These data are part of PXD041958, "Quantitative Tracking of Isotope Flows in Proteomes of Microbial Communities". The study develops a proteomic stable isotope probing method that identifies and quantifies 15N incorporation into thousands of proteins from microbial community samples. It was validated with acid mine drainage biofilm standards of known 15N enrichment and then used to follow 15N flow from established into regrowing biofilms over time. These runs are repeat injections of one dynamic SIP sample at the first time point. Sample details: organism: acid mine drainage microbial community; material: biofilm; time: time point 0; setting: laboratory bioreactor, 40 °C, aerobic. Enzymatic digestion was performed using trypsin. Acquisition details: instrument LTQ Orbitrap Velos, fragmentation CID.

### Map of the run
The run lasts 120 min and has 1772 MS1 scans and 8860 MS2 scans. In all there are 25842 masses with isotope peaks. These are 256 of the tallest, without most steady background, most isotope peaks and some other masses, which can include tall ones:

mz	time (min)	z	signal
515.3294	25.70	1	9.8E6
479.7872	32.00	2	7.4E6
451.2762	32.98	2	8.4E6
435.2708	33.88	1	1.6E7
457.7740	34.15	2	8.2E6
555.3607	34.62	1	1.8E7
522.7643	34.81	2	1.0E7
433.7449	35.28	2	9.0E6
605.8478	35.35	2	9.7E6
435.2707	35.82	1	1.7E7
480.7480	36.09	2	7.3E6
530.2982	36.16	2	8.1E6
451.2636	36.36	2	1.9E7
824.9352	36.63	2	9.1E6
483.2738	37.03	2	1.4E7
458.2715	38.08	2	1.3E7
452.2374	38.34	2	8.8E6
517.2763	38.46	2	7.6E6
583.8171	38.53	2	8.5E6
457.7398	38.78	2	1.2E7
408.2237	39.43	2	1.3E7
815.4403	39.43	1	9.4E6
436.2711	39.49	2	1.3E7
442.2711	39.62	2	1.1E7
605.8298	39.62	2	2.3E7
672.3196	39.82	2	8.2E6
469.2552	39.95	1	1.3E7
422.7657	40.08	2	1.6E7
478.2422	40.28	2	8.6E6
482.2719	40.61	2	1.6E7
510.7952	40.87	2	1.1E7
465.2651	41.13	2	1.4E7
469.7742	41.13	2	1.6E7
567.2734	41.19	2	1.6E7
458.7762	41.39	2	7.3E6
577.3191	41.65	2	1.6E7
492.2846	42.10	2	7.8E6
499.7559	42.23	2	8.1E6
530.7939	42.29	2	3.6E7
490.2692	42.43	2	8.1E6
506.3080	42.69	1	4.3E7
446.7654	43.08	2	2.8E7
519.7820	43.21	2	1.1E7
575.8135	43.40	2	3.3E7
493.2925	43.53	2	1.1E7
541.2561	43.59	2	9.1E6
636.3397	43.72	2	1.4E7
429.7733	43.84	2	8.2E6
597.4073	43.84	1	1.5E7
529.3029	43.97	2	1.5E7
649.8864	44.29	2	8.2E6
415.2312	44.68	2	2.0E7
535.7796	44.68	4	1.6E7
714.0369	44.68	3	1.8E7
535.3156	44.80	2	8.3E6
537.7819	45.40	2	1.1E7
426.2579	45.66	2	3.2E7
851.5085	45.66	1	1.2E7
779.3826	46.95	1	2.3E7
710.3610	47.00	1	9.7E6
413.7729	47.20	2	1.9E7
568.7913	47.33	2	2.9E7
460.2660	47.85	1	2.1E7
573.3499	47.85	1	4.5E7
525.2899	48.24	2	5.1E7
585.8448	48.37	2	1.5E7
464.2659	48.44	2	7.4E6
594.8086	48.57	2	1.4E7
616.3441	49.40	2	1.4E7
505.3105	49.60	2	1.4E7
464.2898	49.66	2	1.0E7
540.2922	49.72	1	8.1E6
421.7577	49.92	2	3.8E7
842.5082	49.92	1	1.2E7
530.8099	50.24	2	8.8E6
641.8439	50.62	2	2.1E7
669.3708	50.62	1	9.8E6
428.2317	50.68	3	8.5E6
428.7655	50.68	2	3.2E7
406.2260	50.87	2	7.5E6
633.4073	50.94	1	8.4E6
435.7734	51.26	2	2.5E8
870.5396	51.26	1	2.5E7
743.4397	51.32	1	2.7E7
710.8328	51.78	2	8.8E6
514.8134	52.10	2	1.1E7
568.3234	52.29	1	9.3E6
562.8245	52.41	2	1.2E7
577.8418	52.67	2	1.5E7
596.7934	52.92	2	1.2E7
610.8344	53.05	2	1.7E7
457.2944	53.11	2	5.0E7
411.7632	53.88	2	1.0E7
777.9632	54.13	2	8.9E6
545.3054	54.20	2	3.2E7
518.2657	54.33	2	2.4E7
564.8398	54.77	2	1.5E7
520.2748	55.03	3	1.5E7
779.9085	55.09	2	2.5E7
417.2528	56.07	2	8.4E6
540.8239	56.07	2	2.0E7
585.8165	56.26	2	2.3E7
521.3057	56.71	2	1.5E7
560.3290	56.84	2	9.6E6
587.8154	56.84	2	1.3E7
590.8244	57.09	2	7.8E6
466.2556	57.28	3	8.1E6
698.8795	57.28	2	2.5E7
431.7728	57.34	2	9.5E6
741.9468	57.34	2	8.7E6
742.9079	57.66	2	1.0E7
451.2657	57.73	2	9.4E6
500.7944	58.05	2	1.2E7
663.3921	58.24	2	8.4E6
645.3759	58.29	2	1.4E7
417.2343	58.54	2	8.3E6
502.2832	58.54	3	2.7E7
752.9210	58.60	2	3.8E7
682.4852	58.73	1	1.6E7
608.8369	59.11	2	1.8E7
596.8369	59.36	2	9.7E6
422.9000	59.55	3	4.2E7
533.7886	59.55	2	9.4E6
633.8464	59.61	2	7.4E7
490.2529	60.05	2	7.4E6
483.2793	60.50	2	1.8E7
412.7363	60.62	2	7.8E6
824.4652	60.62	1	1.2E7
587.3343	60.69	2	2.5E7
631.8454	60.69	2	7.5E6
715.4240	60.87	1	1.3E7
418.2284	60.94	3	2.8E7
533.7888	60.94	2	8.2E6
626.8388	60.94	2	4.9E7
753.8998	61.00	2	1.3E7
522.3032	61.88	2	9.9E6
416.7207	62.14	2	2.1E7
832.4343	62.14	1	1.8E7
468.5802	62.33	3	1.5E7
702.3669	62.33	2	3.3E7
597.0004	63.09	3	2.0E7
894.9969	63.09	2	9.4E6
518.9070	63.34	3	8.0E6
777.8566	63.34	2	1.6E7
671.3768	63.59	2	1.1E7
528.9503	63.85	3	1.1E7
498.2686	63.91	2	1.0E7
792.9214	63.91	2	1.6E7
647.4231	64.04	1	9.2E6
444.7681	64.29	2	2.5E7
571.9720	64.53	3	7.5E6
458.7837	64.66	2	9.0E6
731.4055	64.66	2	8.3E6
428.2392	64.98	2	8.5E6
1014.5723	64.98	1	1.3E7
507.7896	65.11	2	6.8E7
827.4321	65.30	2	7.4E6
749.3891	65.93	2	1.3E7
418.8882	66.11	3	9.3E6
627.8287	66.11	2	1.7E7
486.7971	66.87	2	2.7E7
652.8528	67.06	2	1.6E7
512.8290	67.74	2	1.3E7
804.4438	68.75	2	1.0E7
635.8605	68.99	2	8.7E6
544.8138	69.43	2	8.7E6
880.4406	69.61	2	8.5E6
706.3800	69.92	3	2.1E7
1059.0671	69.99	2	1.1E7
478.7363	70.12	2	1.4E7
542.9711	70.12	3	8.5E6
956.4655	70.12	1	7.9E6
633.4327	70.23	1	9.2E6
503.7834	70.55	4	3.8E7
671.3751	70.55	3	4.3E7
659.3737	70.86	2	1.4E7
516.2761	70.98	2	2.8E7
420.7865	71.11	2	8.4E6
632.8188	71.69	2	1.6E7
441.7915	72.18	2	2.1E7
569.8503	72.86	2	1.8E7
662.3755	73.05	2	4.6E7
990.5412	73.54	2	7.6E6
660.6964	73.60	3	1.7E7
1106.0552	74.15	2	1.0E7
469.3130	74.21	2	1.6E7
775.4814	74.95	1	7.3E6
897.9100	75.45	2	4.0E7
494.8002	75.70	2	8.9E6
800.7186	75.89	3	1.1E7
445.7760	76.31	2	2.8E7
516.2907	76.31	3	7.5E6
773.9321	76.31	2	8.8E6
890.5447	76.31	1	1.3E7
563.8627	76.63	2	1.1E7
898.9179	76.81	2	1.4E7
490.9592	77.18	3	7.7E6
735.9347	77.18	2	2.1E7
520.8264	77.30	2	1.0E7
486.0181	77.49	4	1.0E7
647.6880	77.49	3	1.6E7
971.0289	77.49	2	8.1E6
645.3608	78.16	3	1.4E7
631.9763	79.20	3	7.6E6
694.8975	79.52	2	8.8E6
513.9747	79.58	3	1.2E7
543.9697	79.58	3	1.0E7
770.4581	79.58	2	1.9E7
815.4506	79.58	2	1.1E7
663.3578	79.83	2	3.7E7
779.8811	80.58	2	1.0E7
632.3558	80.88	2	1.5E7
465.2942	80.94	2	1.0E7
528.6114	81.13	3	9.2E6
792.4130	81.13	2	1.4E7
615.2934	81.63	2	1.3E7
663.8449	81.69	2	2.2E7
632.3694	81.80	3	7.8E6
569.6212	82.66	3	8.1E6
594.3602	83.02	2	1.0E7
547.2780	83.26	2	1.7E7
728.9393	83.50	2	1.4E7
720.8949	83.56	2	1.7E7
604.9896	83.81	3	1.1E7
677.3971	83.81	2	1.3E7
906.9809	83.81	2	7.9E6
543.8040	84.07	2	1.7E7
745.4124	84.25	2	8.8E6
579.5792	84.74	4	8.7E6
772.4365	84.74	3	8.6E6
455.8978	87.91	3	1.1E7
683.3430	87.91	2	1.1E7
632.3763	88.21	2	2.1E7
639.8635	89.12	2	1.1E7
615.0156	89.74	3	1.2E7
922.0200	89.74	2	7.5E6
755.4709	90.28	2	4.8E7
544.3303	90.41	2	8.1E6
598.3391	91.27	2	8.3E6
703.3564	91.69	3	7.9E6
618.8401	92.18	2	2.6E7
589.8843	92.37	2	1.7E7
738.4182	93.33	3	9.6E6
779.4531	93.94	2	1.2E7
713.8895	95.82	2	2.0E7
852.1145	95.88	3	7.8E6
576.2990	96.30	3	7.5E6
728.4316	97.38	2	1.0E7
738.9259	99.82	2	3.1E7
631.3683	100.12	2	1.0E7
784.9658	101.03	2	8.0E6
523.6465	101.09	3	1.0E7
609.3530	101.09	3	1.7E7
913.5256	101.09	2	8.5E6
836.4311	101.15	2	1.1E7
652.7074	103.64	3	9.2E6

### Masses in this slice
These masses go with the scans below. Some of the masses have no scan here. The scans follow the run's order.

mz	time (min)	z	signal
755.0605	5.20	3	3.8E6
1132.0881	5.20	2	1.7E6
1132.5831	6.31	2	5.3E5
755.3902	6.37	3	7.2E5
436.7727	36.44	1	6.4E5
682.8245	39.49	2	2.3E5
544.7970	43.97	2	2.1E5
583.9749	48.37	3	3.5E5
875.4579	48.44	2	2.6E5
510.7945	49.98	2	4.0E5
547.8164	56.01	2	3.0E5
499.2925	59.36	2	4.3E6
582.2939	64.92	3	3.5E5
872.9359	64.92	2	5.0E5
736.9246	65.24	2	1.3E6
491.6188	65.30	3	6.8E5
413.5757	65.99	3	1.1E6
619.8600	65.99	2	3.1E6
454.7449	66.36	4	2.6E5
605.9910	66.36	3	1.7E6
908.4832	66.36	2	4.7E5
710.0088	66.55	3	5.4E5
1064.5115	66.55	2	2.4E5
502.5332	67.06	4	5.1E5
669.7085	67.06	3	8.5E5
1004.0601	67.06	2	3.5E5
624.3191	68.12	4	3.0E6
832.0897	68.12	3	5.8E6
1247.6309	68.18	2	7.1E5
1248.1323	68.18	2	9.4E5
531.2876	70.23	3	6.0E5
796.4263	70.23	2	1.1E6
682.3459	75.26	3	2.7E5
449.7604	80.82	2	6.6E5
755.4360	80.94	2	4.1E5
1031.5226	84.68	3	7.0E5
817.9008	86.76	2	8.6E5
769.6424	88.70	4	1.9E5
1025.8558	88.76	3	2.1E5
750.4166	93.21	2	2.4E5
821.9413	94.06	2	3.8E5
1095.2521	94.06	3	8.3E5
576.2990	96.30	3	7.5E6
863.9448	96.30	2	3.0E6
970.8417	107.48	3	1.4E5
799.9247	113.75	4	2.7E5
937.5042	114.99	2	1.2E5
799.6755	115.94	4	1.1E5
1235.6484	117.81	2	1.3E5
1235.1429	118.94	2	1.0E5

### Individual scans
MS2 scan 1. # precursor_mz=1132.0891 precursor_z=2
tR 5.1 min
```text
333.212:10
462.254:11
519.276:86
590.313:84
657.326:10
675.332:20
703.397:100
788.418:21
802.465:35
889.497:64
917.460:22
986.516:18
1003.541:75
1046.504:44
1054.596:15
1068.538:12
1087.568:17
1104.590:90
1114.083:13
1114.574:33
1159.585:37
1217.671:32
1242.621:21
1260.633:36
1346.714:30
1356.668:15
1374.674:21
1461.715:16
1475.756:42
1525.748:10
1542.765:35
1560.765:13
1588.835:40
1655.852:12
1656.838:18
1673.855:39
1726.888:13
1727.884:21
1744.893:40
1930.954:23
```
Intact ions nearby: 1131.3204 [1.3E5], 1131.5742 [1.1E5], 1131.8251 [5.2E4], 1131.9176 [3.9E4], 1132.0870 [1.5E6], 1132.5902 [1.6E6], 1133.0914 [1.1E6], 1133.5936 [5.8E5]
Candidate: EALDFVIEEITNSVLAGESVK, 98%
Annotation: y3 333.212; y4 462.254; y5 519.276; y6 590.313; y7 703.397; y8 802.465; y9 889.497; y10 1003.541; y11 1104.590; y12 1217.671; y13 1346.714; y14 1475.756; y15 1588.835; b6 675.332; b7 788.418; b8 917.460; b9 1046.504; b10 1159.585; b11 1260.633; b12 1374.674; b13 1461.715; b14 1560.765; b15 1673.855; b16 1744.893; b18 1930.954; y10-NH3 986.516; y11-NH3 1087.568; b6-H2O 657.326; b11-H2O 1242.621; b12-H2O 1356.668; b14-H2O 1542.765; b15-H2O 1655.852; b15-NH3 1656.838; b16-H2O 1726.888; b16-NH3 1727.884

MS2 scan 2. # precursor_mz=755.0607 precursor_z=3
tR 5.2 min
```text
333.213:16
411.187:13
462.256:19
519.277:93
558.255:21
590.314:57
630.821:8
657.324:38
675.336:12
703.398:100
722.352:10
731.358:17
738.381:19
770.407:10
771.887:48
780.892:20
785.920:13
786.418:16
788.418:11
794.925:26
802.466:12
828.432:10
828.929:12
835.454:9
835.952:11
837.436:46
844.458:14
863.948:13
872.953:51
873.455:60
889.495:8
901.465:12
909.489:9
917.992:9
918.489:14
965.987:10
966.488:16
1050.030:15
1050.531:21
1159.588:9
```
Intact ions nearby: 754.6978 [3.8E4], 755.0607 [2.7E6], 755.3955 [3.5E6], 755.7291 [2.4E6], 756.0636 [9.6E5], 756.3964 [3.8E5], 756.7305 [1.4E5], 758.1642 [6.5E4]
The same neutral mass as scan 1, in a different charge state and at about the same time. Recurring here: that scan's b10, y3, y4, y5, y6, y7, y8 and y9.
Candidate: EALDFVIEEITNSVLAGESVK, 99%
Annotation: y3 333.213; y4 462.256; y5 519.277; y6 590.314; y7 703.398; y8 802.466; y9 889.495; y14(2+) 738.381; y15(2+) 794.925; y16(2+) 844.458; y17(2+) 917.992; b6 675.336; b7 788.418; b10 1159.588; y15-H2O(2+) 785.920; y15-NH3(2+) 786.418; y16-H2O(2+) 835.454; y16-NH3(2+) 835.952; b4-H2O 411.187; b5-H2O 558.255; b6-H2O 657.324; b7-H2O 770.407; y17(2+) iso1 918.489

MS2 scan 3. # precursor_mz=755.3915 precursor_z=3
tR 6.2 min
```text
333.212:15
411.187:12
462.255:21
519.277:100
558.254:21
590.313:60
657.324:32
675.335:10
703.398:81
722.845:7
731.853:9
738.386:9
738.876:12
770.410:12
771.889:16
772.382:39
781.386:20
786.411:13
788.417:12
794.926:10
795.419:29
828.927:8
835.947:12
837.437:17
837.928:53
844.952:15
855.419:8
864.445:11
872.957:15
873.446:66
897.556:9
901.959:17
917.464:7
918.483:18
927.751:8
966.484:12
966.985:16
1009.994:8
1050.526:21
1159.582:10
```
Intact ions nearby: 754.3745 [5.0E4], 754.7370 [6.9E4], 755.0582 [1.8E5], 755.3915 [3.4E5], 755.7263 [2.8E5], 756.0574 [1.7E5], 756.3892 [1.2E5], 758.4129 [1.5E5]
Compared with scan 1, the neutral mass is about 0.99 Da heavier. The peaks in common include that scan's b7, b8, b10, y3, y4, y5, y6 and y7.
Candidate: EALDFVIEEITN[Deamidated]SVLAGESVK, 90%
Annotation: y3 333.212; y4 462.255; y5 519.277; y6 590.313; y7 703.398; y14(2+) 738.876; y15(2+) 795.419; y16(2+) 844.952; y17(2+) 918.483; b6 675.335; b7 788.417; b8 917.464; b10 1159.582; y15-H2O(2+) 786.411; y16-H2O(2+) 835.947; y18-H2O(2+) 966.985; b4-H2O 411.187; b5-H2O 558.254; b6-H2O 657.324; b7-H2O 770.410

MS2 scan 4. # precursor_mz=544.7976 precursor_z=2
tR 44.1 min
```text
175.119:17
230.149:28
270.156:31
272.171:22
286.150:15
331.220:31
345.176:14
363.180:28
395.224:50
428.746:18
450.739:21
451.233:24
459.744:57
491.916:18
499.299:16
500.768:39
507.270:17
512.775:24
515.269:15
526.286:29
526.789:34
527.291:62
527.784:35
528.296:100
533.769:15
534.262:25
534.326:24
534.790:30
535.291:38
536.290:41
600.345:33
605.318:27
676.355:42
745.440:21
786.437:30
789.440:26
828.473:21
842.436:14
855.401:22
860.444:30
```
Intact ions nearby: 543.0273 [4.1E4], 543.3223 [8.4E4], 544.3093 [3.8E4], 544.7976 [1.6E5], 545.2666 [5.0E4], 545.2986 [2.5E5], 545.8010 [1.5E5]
Candidate: GIELANKGMR, 99%
Annotation: y1 175.119; y3 363.180; y5 605.318; y6 676.355; y7 789.440; y7(2+) 395.224; y8(2+) 459.744; y8-H2O(2+) 450.739; y8-NH3(2+) 451.233

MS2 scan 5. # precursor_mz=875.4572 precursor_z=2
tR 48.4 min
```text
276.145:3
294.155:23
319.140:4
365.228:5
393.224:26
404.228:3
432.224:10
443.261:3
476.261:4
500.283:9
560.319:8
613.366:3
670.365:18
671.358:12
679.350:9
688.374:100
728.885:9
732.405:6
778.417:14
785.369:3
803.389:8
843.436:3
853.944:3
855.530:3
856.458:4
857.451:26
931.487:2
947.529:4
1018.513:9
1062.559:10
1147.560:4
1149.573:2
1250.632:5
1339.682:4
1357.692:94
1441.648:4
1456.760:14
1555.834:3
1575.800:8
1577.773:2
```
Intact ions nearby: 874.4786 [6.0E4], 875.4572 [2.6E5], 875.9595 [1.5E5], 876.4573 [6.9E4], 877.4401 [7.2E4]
Candidate: GHVVPIESKDSTPLDR, 99%
Annotation: y4 500.283; y7 803.389; y8 931.487; y9 1018.513; y10 1147.560; y12 1357.692; y12(2+) 679.350; y13 1456.760; y13(2+) 728.885; y14 1555.834; y14(2+) 778.417; b3 294.155; b4 393.224; b7 732.405; b9 947.529; b10 1062.559; b12 1250.632; b15 1575.800; y12-H2O 1339.682; b3-H2O 276.145; a4 365.228

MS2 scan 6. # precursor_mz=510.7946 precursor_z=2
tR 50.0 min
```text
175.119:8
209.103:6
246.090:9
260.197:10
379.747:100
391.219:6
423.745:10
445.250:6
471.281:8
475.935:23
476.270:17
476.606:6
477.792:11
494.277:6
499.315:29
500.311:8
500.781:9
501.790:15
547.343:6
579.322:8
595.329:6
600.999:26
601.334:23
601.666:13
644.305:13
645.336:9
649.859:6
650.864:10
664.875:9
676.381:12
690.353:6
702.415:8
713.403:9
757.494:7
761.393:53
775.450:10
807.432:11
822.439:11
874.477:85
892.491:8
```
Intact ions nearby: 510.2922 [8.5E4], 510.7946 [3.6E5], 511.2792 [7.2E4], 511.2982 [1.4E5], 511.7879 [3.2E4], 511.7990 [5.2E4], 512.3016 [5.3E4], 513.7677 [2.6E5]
Candidate: FDRLSAAIK, 95%
Annotation: y2 260.197; y7(2+) 379.747; b6 690.353; b7 761.393; b8 874.477; prec-H2O(2+) 501.790

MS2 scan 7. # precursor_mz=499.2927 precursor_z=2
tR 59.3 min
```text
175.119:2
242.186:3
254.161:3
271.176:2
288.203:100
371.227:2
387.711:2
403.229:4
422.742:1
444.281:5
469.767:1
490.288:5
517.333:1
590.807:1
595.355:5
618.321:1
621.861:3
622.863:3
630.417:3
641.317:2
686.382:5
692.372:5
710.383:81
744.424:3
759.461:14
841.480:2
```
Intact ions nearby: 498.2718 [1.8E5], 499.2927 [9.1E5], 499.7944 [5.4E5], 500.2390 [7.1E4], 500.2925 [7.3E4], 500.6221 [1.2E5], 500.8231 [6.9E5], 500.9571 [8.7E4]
Candidate: RPLLDDLR, 85%
Annotation: y1 175.119; y2 288.203; y3 403.229; y6 744.424; y7 841.480; b2 254.161; b5 595.355; b6 710.383; y2-NH3 271.176; b6-H2O 692.372; prec-H2O(2+) 490.288

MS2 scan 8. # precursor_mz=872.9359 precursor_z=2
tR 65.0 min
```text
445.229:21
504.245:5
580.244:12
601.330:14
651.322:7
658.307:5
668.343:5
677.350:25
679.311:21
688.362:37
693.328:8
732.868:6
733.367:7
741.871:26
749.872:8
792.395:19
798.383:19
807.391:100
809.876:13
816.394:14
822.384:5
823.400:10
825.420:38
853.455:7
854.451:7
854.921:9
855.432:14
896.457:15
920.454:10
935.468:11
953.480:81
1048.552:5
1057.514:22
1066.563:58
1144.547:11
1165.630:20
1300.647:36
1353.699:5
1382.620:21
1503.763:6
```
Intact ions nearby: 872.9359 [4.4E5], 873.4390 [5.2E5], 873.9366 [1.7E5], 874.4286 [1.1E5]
Candidate: VYEGMVIGAHSRPTDL, 99%
Annotation: y4 445.229; y5 601.330; y6 688.362; y7 825.420; y8 896.457; y9 953.480; y10 1066.563; y11 1165.630; y13 1353.699; y13(2+) 677.350; y14(2+) 741.871; y15(2+) 823.400; b5 580.244; b6 679.311; b7 792.395; b9 920.454; b10 1057.514; b11 1144.547; b12 1300.647; b14(2+) 749.872; b15(2+) 807.391; y9-H2O 935.468; y10-H2O 1048.552; y13-H2O(2+) 668.343; y14-H2O(2+) 732.868; b15-H2O(2+) 798.383; y14-H2O(2+) iso1 733.367

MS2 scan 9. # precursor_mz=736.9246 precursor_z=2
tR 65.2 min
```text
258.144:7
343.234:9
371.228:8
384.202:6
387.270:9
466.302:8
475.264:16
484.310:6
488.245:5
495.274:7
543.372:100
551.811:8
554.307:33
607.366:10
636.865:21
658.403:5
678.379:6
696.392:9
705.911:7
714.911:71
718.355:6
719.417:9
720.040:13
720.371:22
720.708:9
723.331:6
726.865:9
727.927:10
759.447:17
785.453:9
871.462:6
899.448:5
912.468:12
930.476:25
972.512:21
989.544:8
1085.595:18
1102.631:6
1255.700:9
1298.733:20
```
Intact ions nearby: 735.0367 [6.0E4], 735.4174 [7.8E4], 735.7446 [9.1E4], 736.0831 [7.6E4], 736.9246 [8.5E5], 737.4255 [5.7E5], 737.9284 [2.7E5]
Candidate: TVGIITETDIVRR, 65%; else TVGIITETDLVRR, 30%
I/L variants: identical fragment masses.
Annotation (top candidate): y4 543.372; y5 658.403; y6 759.447; y8 989.544; y8(2+) 495.274; y9 1102.631; y9(2+) 551.811; y11(2+) 636.865; b3 258.144; b4 371.228; b5 484.310; b9 930.476; b12 1298.733; y7-NH3 871.462; y8-NH3 972.512; y9-NH3 1085.595; y11-NH3 1255.700; b5-H2O 466.302; b7-H2O 696.392; b9-H2O 912.468; a4 343.234; prec-H2O(2+) 727.927

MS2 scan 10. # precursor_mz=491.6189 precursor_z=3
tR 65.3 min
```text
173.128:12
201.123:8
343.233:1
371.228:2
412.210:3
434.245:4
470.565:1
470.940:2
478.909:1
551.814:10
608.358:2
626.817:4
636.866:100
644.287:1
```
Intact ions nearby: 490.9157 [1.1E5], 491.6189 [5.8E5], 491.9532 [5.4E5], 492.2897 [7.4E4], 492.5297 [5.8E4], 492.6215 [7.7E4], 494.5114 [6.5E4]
Candidate: TVGIITETDIVRR, 60%; else TVGIITETDLVRR, 30%
I/L variants: identical fragment masses.
Annotation (top candidate): y9(2+) 551.814; y10(2+) 608.358; y11(2+) 636.866; b2 201.123; b4 371.228; a2 173.128; a4 343.233

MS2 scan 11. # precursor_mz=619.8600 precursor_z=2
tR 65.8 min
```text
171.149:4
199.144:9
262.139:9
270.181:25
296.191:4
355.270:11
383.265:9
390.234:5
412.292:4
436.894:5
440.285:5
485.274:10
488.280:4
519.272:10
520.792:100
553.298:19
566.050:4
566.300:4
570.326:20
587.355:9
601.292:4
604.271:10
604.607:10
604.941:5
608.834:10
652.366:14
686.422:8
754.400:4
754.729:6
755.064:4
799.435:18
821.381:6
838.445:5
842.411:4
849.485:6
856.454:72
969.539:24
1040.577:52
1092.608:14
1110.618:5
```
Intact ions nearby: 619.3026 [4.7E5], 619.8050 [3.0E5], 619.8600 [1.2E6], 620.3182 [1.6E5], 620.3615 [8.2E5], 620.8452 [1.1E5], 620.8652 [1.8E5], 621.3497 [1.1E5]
Candidate: VVALGFVYKDK, 99%
Annotation: y2 262.139; y3 390.234; y4 553.298; y5 652.366; y6 799.435; y7 856.454; y8 969.539; y8(2+) 485.274; y9 1040.577; y9(2+) 520.792; y10(2+) 570.326; b2 199.144; b3 270.181; b4 383.265; b5 440.285; b6 587.355; b7 686.422; b8 849.485; b10 1092.608; y7-H2O 838.445; a2 171.149; a4 355.270; a5 412.292

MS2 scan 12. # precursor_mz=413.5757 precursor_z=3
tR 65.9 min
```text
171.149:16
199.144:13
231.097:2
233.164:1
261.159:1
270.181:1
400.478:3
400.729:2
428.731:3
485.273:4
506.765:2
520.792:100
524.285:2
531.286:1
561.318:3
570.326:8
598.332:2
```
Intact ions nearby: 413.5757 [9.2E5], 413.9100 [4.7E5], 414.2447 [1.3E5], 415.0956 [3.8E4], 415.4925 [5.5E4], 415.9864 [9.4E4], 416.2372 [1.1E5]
The same neutral mass as scan 11, at another charge and at about the same time. Recurring here: that scan's b2, b3, y8(2+), y9(2+) and y10(2+).
Candidate: VVALGFVYKDK, 90%
Annotation: y7(2+) 428.731; y8(2+) 485.273; y9(2+) 520.792; y10(2+) 570.326; b2 199.144; b3 270.181; y10-H2O(2+) 561.318; a2 171.149

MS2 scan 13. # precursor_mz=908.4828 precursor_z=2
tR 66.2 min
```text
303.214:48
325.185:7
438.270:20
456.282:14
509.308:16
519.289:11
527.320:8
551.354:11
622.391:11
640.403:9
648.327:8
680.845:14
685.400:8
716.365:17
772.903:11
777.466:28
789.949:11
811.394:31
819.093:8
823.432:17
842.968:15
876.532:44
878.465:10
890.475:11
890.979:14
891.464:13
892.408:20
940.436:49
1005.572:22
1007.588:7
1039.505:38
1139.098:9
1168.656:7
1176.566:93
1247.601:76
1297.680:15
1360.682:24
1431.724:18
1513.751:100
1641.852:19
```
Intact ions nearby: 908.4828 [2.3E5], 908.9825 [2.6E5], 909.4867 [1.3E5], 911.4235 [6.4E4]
Candidate: GITIAIAHVEYQ[Deamidated]TDKR, 99%
Annotation: y2 303.214; y4 519.289; y5 648.327; y6 811.394; y7 940.436; y8 1039.505; y9 1176.566; y10 1247.601; y11 1360.682; y11(2+) 680.845; y12 1431.724; y12(2+) 716.365; y13(2+) 772.903; y14(2+) 823.432; b5 456.282; b7 640.403; b8 777.466; b9 876.532; b10 1005.572; b12 1297.680; b14 1513.751; b15 1641.852; b5-H2O 438.270; b6-H2O 551.354; b7-H2O 622.391

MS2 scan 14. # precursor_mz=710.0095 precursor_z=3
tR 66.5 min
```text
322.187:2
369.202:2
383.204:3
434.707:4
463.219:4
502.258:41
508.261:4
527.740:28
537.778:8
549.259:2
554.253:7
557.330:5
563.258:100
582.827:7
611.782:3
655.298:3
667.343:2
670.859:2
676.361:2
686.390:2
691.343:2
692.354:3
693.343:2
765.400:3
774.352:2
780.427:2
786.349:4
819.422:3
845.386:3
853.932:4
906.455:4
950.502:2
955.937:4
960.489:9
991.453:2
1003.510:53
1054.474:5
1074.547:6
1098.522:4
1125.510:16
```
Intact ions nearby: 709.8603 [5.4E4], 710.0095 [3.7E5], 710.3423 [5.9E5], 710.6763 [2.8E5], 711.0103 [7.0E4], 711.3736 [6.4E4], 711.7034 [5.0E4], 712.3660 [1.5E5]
Candidate: N[Deamidated]RVHSGICGQ[Deamidated]APSDFPEIAK, 95%
Annotation: y5 557.330; y7 819.422; y8 906.455; y9 1003.510; y9(2+) 502.258; y10 1074.547; y10(2+) 537.778; b4 508.261; b7 765.400; b7(2+) 383.204; b8(2+) 434.707; b9(2+) 463.219; b10 1054.474; b10(2+) 527.740; b11 1125.510; b11(2+) 563.258; b12(2+) 611.782; b13(2+) 655.298; b15(2+) 786.349; b18(2+) 955.937; b19(2+) 991.453; y6-H2O 686.390; b11-H2O(2+) 554.253

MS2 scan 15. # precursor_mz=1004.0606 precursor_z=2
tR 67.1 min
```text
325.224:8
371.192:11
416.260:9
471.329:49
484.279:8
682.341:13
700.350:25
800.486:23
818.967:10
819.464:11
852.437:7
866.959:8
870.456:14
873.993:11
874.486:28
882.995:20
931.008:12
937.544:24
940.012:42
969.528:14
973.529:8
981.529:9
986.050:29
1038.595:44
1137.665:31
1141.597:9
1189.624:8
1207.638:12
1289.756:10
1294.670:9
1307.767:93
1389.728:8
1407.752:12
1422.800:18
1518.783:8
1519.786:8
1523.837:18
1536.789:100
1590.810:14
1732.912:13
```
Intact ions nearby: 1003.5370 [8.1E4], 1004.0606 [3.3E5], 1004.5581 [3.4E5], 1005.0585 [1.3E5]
Candidate: LEQLTDGLVTHSLEPVKK, 99%
Annotation: y4 471.329; y7 800.486; y8 937.544; y9 1038.595; y10 1137.665; y12 1307.767; y13 1422.800; y14 1523.837; y15(2+) 818.967; y16(2+) 882.995; b3 371.192; b4 484.279; b6 700.350; b8 870.456; b9 969.528; b11 1207.638; b12 1294.670; b13 1407.752; b14 1536.789; b16 1732.912; b16(2+) 866.959; b17(2+) 931.008; y12-H2O 1289.756; y16-H2O(2+) 873.993; y16-NH3(2+) 874.486; b6-H2O 682.341; b8-H2O 852.437; b11-H2O 1189.624; b13-H2O 1389.728; b14-H2O 1518.783; internal PVK 325.224; y15(2+) iso1 819.464; b14-H2O iso1 1519.786

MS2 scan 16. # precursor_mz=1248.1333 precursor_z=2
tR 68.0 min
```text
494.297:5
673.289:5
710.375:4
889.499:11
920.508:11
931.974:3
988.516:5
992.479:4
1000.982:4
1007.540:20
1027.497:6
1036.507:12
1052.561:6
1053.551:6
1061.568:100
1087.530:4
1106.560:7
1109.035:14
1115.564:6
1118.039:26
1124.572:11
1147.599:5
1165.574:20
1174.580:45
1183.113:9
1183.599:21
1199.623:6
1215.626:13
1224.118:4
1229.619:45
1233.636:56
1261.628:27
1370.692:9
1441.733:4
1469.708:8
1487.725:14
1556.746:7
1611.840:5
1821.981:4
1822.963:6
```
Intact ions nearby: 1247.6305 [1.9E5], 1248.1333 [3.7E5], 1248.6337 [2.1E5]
Candidate: EAGDSGRPIGLAHPESPLSEAYLK via the M+1 peak, 99%
Annotation: y4 494.297; y6 710.375; y8 920.508; y9 1007.540; y11 1233.636; y12 1370.692; y13 1441.733; y15 1611.840; y17 1821.981; y20(2+) 1061.568; y22(2+) 1147.599; y23(2+) 1183.113; b7 673.289; b12 1124.572; b13 1261.628; b15 1487.725; b20(2+) 1000.982; b21(2+) 1036.507; b22(2+) 1118.039; b23(2+) 1174.580; y11-H2O 1215.626; y20-H2O(2+) 1052.561; b12-H2O 1106.560; b15-H2O 1469.708; b16-H2O 1556.746; b20-NH3(2+) 992.479; b21-H2O(2+) 1027.497; b22-H2O(2+) 1109.035; b23-H2O(2+) 1165.574

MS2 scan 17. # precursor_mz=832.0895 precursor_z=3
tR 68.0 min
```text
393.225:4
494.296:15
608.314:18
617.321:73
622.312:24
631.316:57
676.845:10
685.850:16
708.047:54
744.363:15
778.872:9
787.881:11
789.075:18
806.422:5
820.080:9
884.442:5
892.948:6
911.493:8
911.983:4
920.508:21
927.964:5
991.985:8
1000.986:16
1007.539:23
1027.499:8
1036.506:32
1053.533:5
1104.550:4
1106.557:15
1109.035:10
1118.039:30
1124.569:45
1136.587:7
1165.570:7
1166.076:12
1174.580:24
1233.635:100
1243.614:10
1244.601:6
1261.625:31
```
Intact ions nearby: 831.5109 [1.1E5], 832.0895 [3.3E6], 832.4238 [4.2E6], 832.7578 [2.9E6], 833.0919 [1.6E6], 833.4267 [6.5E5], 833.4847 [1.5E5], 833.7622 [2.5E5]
Candidate: EAGDSGRPIGLAHPESPLSEAYLK, 99%
Annotation: y4 494.296; y8 920.508; y9 1007.539; y10 1136.587; y11 1233.635; y11(2+) 617.321; y12(2+) 685.850; y15(2+) 806.422; y17(2+) 911.493; y23(3+) 789.075; b11 1053.533; b12 1124.569; b13 1261.625; b13(2+) 631.316; b15(2+) 744.363; b16(2+) 787.881; b18(2+) 892.948; b20(2+) 1000.986; b21(2+) 1036.506; b22(2+) 1118.039; b23(2+) 1174.580; y11-H2O(2+) 608.314; y12-H2O(2+) 676.845; b12-H2O 1106.557; b13-H2O 1243.614; b13-NH3 1244.601; b13-H2O(2+) 622.312; b16-H2O(2+) 778.872; b18-NH3(2+) 884.442; b20-H2O(2+) 991.985; b21-H2O(2+) 1027.499; b22-H2O(2+) 1109.035; b23-H2O(2+) 1165.570; b23-NH3(2+) 1166.076

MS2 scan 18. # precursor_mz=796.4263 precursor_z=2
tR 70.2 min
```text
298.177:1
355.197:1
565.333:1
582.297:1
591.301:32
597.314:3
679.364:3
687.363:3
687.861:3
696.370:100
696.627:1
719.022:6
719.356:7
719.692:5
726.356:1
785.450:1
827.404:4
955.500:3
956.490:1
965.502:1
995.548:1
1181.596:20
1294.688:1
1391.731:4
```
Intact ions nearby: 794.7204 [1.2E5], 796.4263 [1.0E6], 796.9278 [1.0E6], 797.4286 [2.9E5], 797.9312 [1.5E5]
Candidate: SIPLPEKTEFFQR, 99%
Annotation: y4 597.314; y5 726.356; y6 827.404; y7 955.500; y9 1181.596; y9(2+) 591.301; y10 1294.688; y11 1391.731; y11(2+) 696.370; b3 298.177; b9 995.548; y9-H2O(2+) 582.297; y11-H2O(2+) 687.363; y11-NH3(2+) 687.861; internal PEK 355.197; internal PLPEK 565.333

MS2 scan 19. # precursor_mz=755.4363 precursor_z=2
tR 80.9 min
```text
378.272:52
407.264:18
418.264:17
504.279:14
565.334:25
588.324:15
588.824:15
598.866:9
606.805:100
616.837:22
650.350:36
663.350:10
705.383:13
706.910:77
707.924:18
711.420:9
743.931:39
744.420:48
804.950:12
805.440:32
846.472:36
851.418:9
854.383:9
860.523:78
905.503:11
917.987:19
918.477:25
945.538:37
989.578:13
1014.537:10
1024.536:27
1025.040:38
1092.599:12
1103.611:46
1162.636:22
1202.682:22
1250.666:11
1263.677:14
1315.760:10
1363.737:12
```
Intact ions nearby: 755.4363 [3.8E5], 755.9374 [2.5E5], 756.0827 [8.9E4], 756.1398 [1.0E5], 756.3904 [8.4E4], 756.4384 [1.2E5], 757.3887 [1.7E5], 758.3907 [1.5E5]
Candidate: PPLVNEPVVFTGLK, 99%
Annotation: y4 418.264; y5 565.334; y8 860.523; y9 989.578; y10 1103.611; y11 1202.682; y12 1315.760; y13(2+) 706.910; b4 407.264; b6 650.350; b8 846.472; b9 945.538; b10 1092.599; b12 1250.666; b5-NH3 504.279

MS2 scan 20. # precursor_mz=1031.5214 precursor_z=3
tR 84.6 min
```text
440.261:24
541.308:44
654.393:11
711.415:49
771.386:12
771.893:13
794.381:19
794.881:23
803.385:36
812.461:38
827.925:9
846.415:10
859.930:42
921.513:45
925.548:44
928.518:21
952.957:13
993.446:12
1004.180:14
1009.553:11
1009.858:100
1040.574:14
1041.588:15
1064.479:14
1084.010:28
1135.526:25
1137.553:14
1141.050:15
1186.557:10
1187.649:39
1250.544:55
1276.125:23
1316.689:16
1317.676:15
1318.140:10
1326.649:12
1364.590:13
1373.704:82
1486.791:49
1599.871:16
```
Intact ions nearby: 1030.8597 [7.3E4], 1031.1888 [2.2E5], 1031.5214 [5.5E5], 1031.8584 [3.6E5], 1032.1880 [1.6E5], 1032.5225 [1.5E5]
Candidate: VFQGEREM[Oxidation]AADNKLLGEFDLTGITPAPR via the M+1 peak, 99%
Annotation: y4 440.261; y5 541.308; y6 654.393; y7 711.415; y8 812.461; y9 925.548; y10 1040.574; y11 1187.649; y12 1316.689; y13 1373.704; y14 1486.791; y15 1599.871; y17(2+) 921.513; b7 846.415; b8 993.446; b9 1064.479; b10 1135.526; b11 1250.544; b12 1364.590; b14(2+) 803.385; b15(2+) 859.930; b17(2+) 952.957; b19(2+) 1084.010; b23(2+) 1276.125; b24(2+) 1326.649; b14-H2O(2+) 794.381; b14-NH3(2+) 794.881; b24-NH3(2+) 1318.140; prec-CH4SO(3+) 1009.858

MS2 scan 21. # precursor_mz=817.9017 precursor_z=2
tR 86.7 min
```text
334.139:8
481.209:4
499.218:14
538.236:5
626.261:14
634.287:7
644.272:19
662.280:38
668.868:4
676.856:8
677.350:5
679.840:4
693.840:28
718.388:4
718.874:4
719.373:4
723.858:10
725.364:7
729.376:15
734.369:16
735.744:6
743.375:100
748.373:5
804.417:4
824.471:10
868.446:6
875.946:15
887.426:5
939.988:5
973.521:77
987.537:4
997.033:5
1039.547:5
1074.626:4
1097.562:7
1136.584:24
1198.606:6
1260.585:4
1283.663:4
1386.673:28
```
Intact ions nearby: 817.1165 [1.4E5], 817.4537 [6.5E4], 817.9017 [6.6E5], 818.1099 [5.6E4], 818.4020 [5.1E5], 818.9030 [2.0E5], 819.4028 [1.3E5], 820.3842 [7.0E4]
Candidate: STYFYPKPLTGMVM, 99%
Annotation: y5 538.236; y7 748.373; y9 973.521; y10 1136.584; y12(2+) 723.858; b4 499.218; b5 662.280; b7 887.426; b9 1097.562; b10 1198.606; b12 1386.673; b12(2+) 693.840; b13(2+) 743.375; b3-H2O 334.139; b4-H2O 481.209; b5-H2O 644.272; b13-H2O(2+) 734.369; a5 634.287

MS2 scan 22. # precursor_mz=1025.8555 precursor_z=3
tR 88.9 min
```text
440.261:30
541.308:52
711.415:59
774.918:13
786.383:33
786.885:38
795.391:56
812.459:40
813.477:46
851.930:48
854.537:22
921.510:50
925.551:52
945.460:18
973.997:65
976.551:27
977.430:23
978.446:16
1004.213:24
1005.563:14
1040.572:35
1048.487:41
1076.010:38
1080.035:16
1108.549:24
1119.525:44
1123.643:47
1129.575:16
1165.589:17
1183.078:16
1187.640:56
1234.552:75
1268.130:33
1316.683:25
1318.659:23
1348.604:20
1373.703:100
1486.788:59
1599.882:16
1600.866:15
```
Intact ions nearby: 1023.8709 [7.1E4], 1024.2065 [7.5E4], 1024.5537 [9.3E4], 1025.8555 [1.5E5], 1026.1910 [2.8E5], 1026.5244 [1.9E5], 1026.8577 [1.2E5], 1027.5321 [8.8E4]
Candidate: VFQGEREMAADNKLLGEFDLTGITPAPR, 99%
Annotation: y4 440.261; y5 541.308; y7 711.415; y8 812.459; y9 925.551; y10 1040.572; y11 1187.640; y12 1316.683; y13 1373.703; y14 1486.788; y15 1599.882; y17(2+) 921.510; b9 1048.487; b10 1119.525; b11 1234.552; b12 1348.604; b14(2+) 795.391; b15(2+) 851.930; b19(2+) 1076.010; b21(2+) 1183.078; b23(2+) 1268.130; b24(2+) 1318.659; b14-H2O(2+) 786.383; b14-H2O(2+) iso1 786.885

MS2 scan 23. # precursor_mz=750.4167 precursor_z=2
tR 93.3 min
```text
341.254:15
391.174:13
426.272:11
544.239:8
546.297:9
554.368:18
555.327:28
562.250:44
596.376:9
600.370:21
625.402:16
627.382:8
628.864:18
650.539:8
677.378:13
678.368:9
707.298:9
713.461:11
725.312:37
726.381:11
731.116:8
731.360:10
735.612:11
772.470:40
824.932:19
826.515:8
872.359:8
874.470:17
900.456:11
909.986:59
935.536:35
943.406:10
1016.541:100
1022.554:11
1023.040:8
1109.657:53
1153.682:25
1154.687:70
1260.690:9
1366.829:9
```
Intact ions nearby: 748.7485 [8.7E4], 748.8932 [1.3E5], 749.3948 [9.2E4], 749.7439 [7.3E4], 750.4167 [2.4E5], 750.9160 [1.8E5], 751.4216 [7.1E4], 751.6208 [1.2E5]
Candidate: WGFPGEIIPVSGLK, 90%
Annotation: y6 600.370; y7 713.461; y11 1109.657; y11(2+) 555.327; y12(2+) 628.864; b3 391.174; b8 900.456

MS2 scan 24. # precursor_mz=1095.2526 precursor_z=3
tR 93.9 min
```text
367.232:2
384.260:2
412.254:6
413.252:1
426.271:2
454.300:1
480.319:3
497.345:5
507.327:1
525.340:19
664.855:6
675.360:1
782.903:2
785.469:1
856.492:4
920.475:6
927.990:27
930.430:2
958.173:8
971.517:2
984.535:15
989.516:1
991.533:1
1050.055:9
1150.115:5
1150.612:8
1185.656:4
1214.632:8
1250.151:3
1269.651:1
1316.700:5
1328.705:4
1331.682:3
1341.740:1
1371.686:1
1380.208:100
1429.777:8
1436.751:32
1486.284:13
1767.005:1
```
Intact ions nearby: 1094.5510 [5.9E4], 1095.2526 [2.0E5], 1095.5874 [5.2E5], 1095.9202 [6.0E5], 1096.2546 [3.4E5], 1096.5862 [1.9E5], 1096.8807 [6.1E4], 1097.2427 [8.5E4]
Candidate: AAGLVLPYAEVTMIPQTTVPLEGKEAQAMVR, 90%
Annotation: y6 675.360; y9 989.516; y12 1328.705; y12(2+) 664.855; y17(2+) 927.990; y18(2+) 984.535; y19(2+) 1050.055; y21(2+) 1150.115; y22(2+) 1214.632; y23(2+) 1250.151; y24(2+) 1331.682; y25(2+) 1380.208; y26(2+) 1436.751; y27(2+) 1486.284; b5 412.254; b6 525.340; b9 856.492; b12 1185.656; b13 1316.700; b14 1429.777; y9-H2O 971.517; y25-NH3(2+) 1371.686; b6-H2O 507.327; a5 384.260; a6 497.345; y21(2+) iso1 1150.612

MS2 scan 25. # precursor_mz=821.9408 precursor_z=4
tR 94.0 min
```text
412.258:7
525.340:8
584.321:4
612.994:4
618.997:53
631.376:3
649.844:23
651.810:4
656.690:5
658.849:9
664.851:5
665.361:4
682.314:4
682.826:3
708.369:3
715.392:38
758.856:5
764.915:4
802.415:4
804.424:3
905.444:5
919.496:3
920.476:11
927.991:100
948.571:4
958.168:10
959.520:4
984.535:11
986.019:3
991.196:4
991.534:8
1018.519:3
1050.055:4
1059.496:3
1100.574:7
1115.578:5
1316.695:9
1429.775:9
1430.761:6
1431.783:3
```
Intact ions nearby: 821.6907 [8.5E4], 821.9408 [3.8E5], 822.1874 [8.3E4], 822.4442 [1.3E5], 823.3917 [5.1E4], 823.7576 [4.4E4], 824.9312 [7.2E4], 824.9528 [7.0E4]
Candidate: AAGLVLPYAEVTMIPQTTVPLEGKEAQAMVR via the M+1 peak, 90%
Annotation: y12(2+) 664.851; y14(2+) 764.915; y17(2+) 927.991; y17(3+) 618.997; y18(2+) 984.535; y18(3+) 656.690; y19(2+) 1050.055; y20(2+) 1100.574; y25(3+) 920.476; y26(3+) 958.168; y27(3+) 991.196; b5 412.258; b6 525.340; b13 1316.695; b14 1429.775; y27(3+) iso1 991.534

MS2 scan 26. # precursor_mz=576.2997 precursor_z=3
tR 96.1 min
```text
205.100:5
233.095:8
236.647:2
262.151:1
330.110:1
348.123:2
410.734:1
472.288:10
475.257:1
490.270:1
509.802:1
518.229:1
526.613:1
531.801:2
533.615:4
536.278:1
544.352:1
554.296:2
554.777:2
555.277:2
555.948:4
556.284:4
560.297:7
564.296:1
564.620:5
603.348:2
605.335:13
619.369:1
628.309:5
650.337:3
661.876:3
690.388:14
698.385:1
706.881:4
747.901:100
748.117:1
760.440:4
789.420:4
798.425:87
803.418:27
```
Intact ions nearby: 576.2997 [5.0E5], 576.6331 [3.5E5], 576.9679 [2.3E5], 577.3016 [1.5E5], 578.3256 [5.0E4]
Candidate: MTDGLFLEAFREVAK, 90%
Annotation: y7(2+) 410.734; y8(2+) 475.257; y9(2+) 531.801; y10(2+) 605.335; y11(2+) 661.876; y12(2+) 690.388; y13(2+) 747.901; y14(2+) 798.425; b2 233.095; b3 348.123; b5 518.229; y14-H2O(2+) 789.420; b3-H2O 330.110; a2 205.100

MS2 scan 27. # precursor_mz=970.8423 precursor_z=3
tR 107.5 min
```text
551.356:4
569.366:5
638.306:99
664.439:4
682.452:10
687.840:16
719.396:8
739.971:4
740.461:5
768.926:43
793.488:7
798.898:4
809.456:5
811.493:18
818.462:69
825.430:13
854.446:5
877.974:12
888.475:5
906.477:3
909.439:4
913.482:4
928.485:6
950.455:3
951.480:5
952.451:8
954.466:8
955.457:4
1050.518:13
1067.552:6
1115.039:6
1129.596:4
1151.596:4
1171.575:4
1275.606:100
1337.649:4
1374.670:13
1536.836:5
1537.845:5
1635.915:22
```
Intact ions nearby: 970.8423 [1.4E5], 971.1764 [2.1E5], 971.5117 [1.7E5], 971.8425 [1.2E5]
Candidate: TVAALILEPVAGNMGVVPPDEEFLMAAR, 60%
Annotation: y11 1275.606; y11(2+) 638.306; y12 1374.670; y12(2+) 687.840; y18(2+) 952.451; y20(2+) 1050.518; y21(2+) 1115.039; y22(2+) 1171.575; b6 569.366; b7 682.452; b8 811.493; b16 1536.836; b17 1635.915; b6-H2O 551.356; b7-H2O 664.439; b8-H2O 793.488; b16 iso1 1537.845

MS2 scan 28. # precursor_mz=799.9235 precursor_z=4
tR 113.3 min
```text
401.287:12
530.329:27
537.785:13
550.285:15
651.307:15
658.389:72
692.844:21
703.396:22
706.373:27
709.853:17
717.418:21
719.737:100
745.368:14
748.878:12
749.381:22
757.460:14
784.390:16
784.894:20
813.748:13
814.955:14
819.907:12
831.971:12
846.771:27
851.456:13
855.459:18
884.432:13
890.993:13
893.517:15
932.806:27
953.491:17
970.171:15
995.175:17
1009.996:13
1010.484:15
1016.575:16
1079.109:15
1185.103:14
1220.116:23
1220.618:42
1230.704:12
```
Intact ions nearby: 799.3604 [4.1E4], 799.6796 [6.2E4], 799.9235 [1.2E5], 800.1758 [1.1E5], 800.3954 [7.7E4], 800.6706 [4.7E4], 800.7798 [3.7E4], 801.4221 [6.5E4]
Candidate: not identified

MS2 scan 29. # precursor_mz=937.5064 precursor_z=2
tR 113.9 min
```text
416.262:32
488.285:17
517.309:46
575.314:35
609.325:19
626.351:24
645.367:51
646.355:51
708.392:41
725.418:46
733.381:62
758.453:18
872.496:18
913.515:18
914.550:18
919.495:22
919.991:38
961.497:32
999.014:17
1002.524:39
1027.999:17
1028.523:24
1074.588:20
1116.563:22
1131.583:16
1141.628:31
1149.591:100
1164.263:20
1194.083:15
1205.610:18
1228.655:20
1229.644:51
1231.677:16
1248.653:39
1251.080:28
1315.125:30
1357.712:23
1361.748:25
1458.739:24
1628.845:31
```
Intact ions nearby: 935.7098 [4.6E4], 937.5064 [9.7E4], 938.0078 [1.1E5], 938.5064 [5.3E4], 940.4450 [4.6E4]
Candidate: DNGILLVFDEIQTGIAR, 95%
Annotation: y4 416.262; y5 517.309; y6 645.367; y7 758.453; y9 1002.524; y10 1149.591; y11 1248.653; y12 1361.748; b6 626.351; b7 725.418; b8 872.496; b10 1116.563; b11 1229.644; b12 1357.712; b13 1458.739; b15 1628.845; y10-H2O 1131.583; b6-NH3 609.325; b7-NH3 708.392

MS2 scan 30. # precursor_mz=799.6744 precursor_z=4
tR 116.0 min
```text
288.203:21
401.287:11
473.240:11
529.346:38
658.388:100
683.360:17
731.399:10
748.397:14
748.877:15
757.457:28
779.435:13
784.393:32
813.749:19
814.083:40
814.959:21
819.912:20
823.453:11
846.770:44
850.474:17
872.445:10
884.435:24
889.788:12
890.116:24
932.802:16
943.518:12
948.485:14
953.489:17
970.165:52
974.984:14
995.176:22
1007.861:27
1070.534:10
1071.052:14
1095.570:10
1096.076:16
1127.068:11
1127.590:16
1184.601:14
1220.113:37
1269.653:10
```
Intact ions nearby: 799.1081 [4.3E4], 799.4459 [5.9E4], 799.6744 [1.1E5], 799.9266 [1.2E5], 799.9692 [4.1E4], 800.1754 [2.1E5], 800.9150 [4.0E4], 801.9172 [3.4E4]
Candidate: VILYVHPDVEAEMAAEKPFLDAVQ[Deamidated]QIIR, 95%
Annotation: y2 288.203; y3 401.287; y4 529.346; y5 658.388; y6 757.457; y8 943.518; y13(2+) 779.435; y14(2+) 814.959; y15(2+) 850.474; y26(3+) 995.176; b12(2+) 683.360; b13(2+) 748.877; b14(2+) 784.393; b15(2+) 819.912; b16(2+) 884.435; b17(2+) 948.485; b19(2+) 1070.534; b21(2+) 1184.601; b22(2+) 1220.113; b22(3+) 813.749; b23(2+) 1269.653; b23(3+) 846.770; b24(3+) 889.788; b26(3+) 970.165; b27(3+) 1007.861; internal PFLD 473.240; b22(3+) iso1 814.083; b24(3+) iso1 890.116

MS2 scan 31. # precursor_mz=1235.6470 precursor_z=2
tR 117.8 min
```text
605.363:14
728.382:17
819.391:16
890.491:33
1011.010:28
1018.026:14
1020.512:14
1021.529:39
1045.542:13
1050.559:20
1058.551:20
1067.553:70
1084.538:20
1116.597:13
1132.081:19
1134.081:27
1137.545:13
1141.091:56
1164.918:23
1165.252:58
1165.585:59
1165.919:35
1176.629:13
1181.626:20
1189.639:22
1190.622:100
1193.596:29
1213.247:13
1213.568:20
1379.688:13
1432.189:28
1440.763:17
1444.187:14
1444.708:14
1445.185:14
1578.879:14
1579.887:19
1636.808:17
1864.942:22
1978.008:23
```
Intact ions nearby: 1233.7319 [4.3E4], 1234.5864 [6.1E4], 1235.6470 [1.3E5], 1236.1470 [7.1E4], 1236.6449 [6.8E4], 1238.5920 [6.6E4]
Candidate: ITMDGTEYLILKEEDILGVFVA via the M+1 peak, 90%
Annotation: y6 605.363; b10 1137.545; b14 1636.808; b16 1864.942; b17 1978.008; b18(2+) 1018.026; b19(2+) 1067.553; b20(2+) 1141.091; b21(2+) 1190.622; b19-H2O(2+) 1058.551; b20-H2O(2+) 1132.081; b21-H2O(2+) 1181.626

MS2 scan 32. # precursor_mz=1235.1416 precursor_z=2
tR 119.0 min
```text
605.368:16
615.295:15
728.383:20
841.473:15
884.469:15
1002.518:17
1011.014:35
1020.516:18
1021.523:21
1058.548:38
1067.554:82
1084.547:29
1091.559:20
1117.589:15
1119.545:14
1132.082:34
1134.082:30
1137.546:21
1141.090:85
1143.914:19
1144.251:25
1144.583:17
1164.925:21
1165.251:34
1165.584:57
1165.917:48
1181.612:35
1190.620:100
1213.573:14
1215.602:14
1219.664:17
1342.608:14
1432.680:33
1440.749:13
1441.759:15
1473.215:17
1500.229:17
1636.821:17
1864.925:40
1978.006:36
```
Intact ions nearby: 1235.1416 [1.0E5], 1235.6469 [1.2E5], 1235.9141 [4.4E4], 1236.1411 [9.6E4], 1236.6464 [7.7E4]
Candidate: ITMDGTEYLILKEEDILGVFVA, 90%
Annotation: y6 605.368; y10 1091.559; y11 1219.664; b10 1137.546; b14 1636.821; b16 1864.925; b17 1978.006; b19(2+) 1067.554; b20(2+) 1141.090; b21(2+) 1190.620; b10-H2O 1119.545; b19-H2O(2+) 1058.548; b20-H2O(2+) 1132.082; b21-H2O(2+) 1181.612

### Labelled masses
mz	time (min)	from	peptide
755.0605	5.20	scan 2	EALDFVIEEITNSVLAGESVK
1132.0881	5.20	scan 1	EALDFVIEEITNSVLAGESVK
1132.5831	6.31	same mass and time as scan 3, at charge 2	EALDFVIEEITN[Deamidated]SVLAGESVK
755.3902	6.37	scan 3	EALDFVIEEITN[Deamidated]SVLAGESVK
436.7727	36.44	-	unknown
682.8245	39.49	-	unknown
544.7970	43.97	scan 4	GIELANKGMR
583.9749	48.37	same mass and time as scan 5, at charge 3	GHVVPIESKDSTPLDR
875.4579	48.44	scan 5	GHVVPIESKDSTPLDR
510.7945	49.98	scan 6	FDRLSAAIK
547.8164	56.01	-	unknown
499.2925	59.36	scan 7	RPLLDDLR
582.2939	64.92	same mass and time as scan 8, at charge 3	VYEGMVIGAHSRPTDL
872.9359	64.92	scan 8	VYEGMVIGAHSRPTDL
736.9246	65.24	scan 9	TVGIITETDIVRR (I or L uncertain)
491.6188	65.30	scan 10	TVGIITETDIVRR (I or L uncertain)
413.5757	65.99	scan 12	VVALGFVYKDK
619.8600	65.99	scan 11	VVALGFVYKDK
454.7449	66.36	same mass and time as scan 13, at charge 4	GITIAIAHVEYQ[Deamidated]TDKR
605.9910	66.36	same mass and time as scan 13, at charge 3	GITIAIAHVEYQ[Deamidated]TDKR
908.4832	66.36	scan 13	GITIAIAHVEYQ[Deamidated]TDKR
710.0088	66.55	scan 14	N[Deamidated]RVHSGICGQ[Deamidated]APSDFPEIAK
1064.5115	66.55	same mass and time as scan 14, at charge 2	N[Deamidated]RVHSGICGQ[Deamidated]APSDFPEIAK
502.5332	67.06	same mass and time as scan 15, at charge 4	LEQLTDGLVTHSLEPVKK
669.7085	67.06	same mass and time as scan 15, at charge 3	LEQLTDGLVTHSLEPVKK
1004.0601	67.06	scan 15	LEQLTDGLVTHSLEPVKK
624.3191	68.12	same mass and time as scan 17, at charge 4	EAGDSGRPIGLAHPESPLSEAYLK
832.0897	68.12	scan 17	EAGDSGRPIGLAHPESPLSEAYLK
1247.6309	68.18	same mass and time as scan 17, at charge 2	EAGDSGRPIGLAHPESPLSEAYLK
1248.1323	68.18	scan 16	EAGDSGRPIGLAHPESPLSEAYLK via the M+1 peak
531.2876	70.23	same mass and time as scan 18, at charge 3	SIPLPEKTEFFQR
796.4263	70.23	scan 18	SIPLPEKTEFFQR
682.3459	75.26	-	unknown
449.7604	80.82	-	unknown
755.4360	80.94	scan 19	PPLVNEPVVFTGLK
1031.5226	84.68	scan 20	VFQGEREM[Oxidation]AADNKLLGEFDLTGITPAPR via the M+1 peak
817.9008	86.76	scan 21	STYFYPKPLTGMVM
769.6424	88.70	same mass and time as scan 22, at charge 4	VFQGEREMAADNKLLGEFDLTGITPAPR
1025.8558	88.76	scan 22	VFQGEREMAADNKLLGEFDLTGITPAPR
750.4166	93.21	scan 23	WGFPGEIIPVSGLK
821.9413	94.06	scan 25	AAGLVLPYAEVTMIPQTTVPLEGKEAQAMVR via the M+1 peak
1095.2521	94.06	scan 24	AAGLVLPYAEVTMIPQTTVPLEGKEAQAMVR
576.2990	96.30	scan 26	MTDGLFLEAFREVAK
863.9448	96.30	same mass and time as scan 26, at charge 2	MTDGLFLEAFREVAK
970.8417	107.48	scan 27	TVAALILEPVAGNMGVVPPDEEFLMAAR (uncertain)
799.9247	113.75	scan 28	unknown
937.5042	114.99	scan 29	DNGILLVFDEIQTGIAR
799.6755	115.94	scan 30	VILYVHPDVEAEMAAEKPFLDAVQ[Deamidated]QIIR
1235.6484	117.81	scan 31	ITMDGTEYLILKEEDILGVFVA via the M+1 peak
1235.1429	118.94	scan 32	ITMDGTEYLILKEEDILGVFVA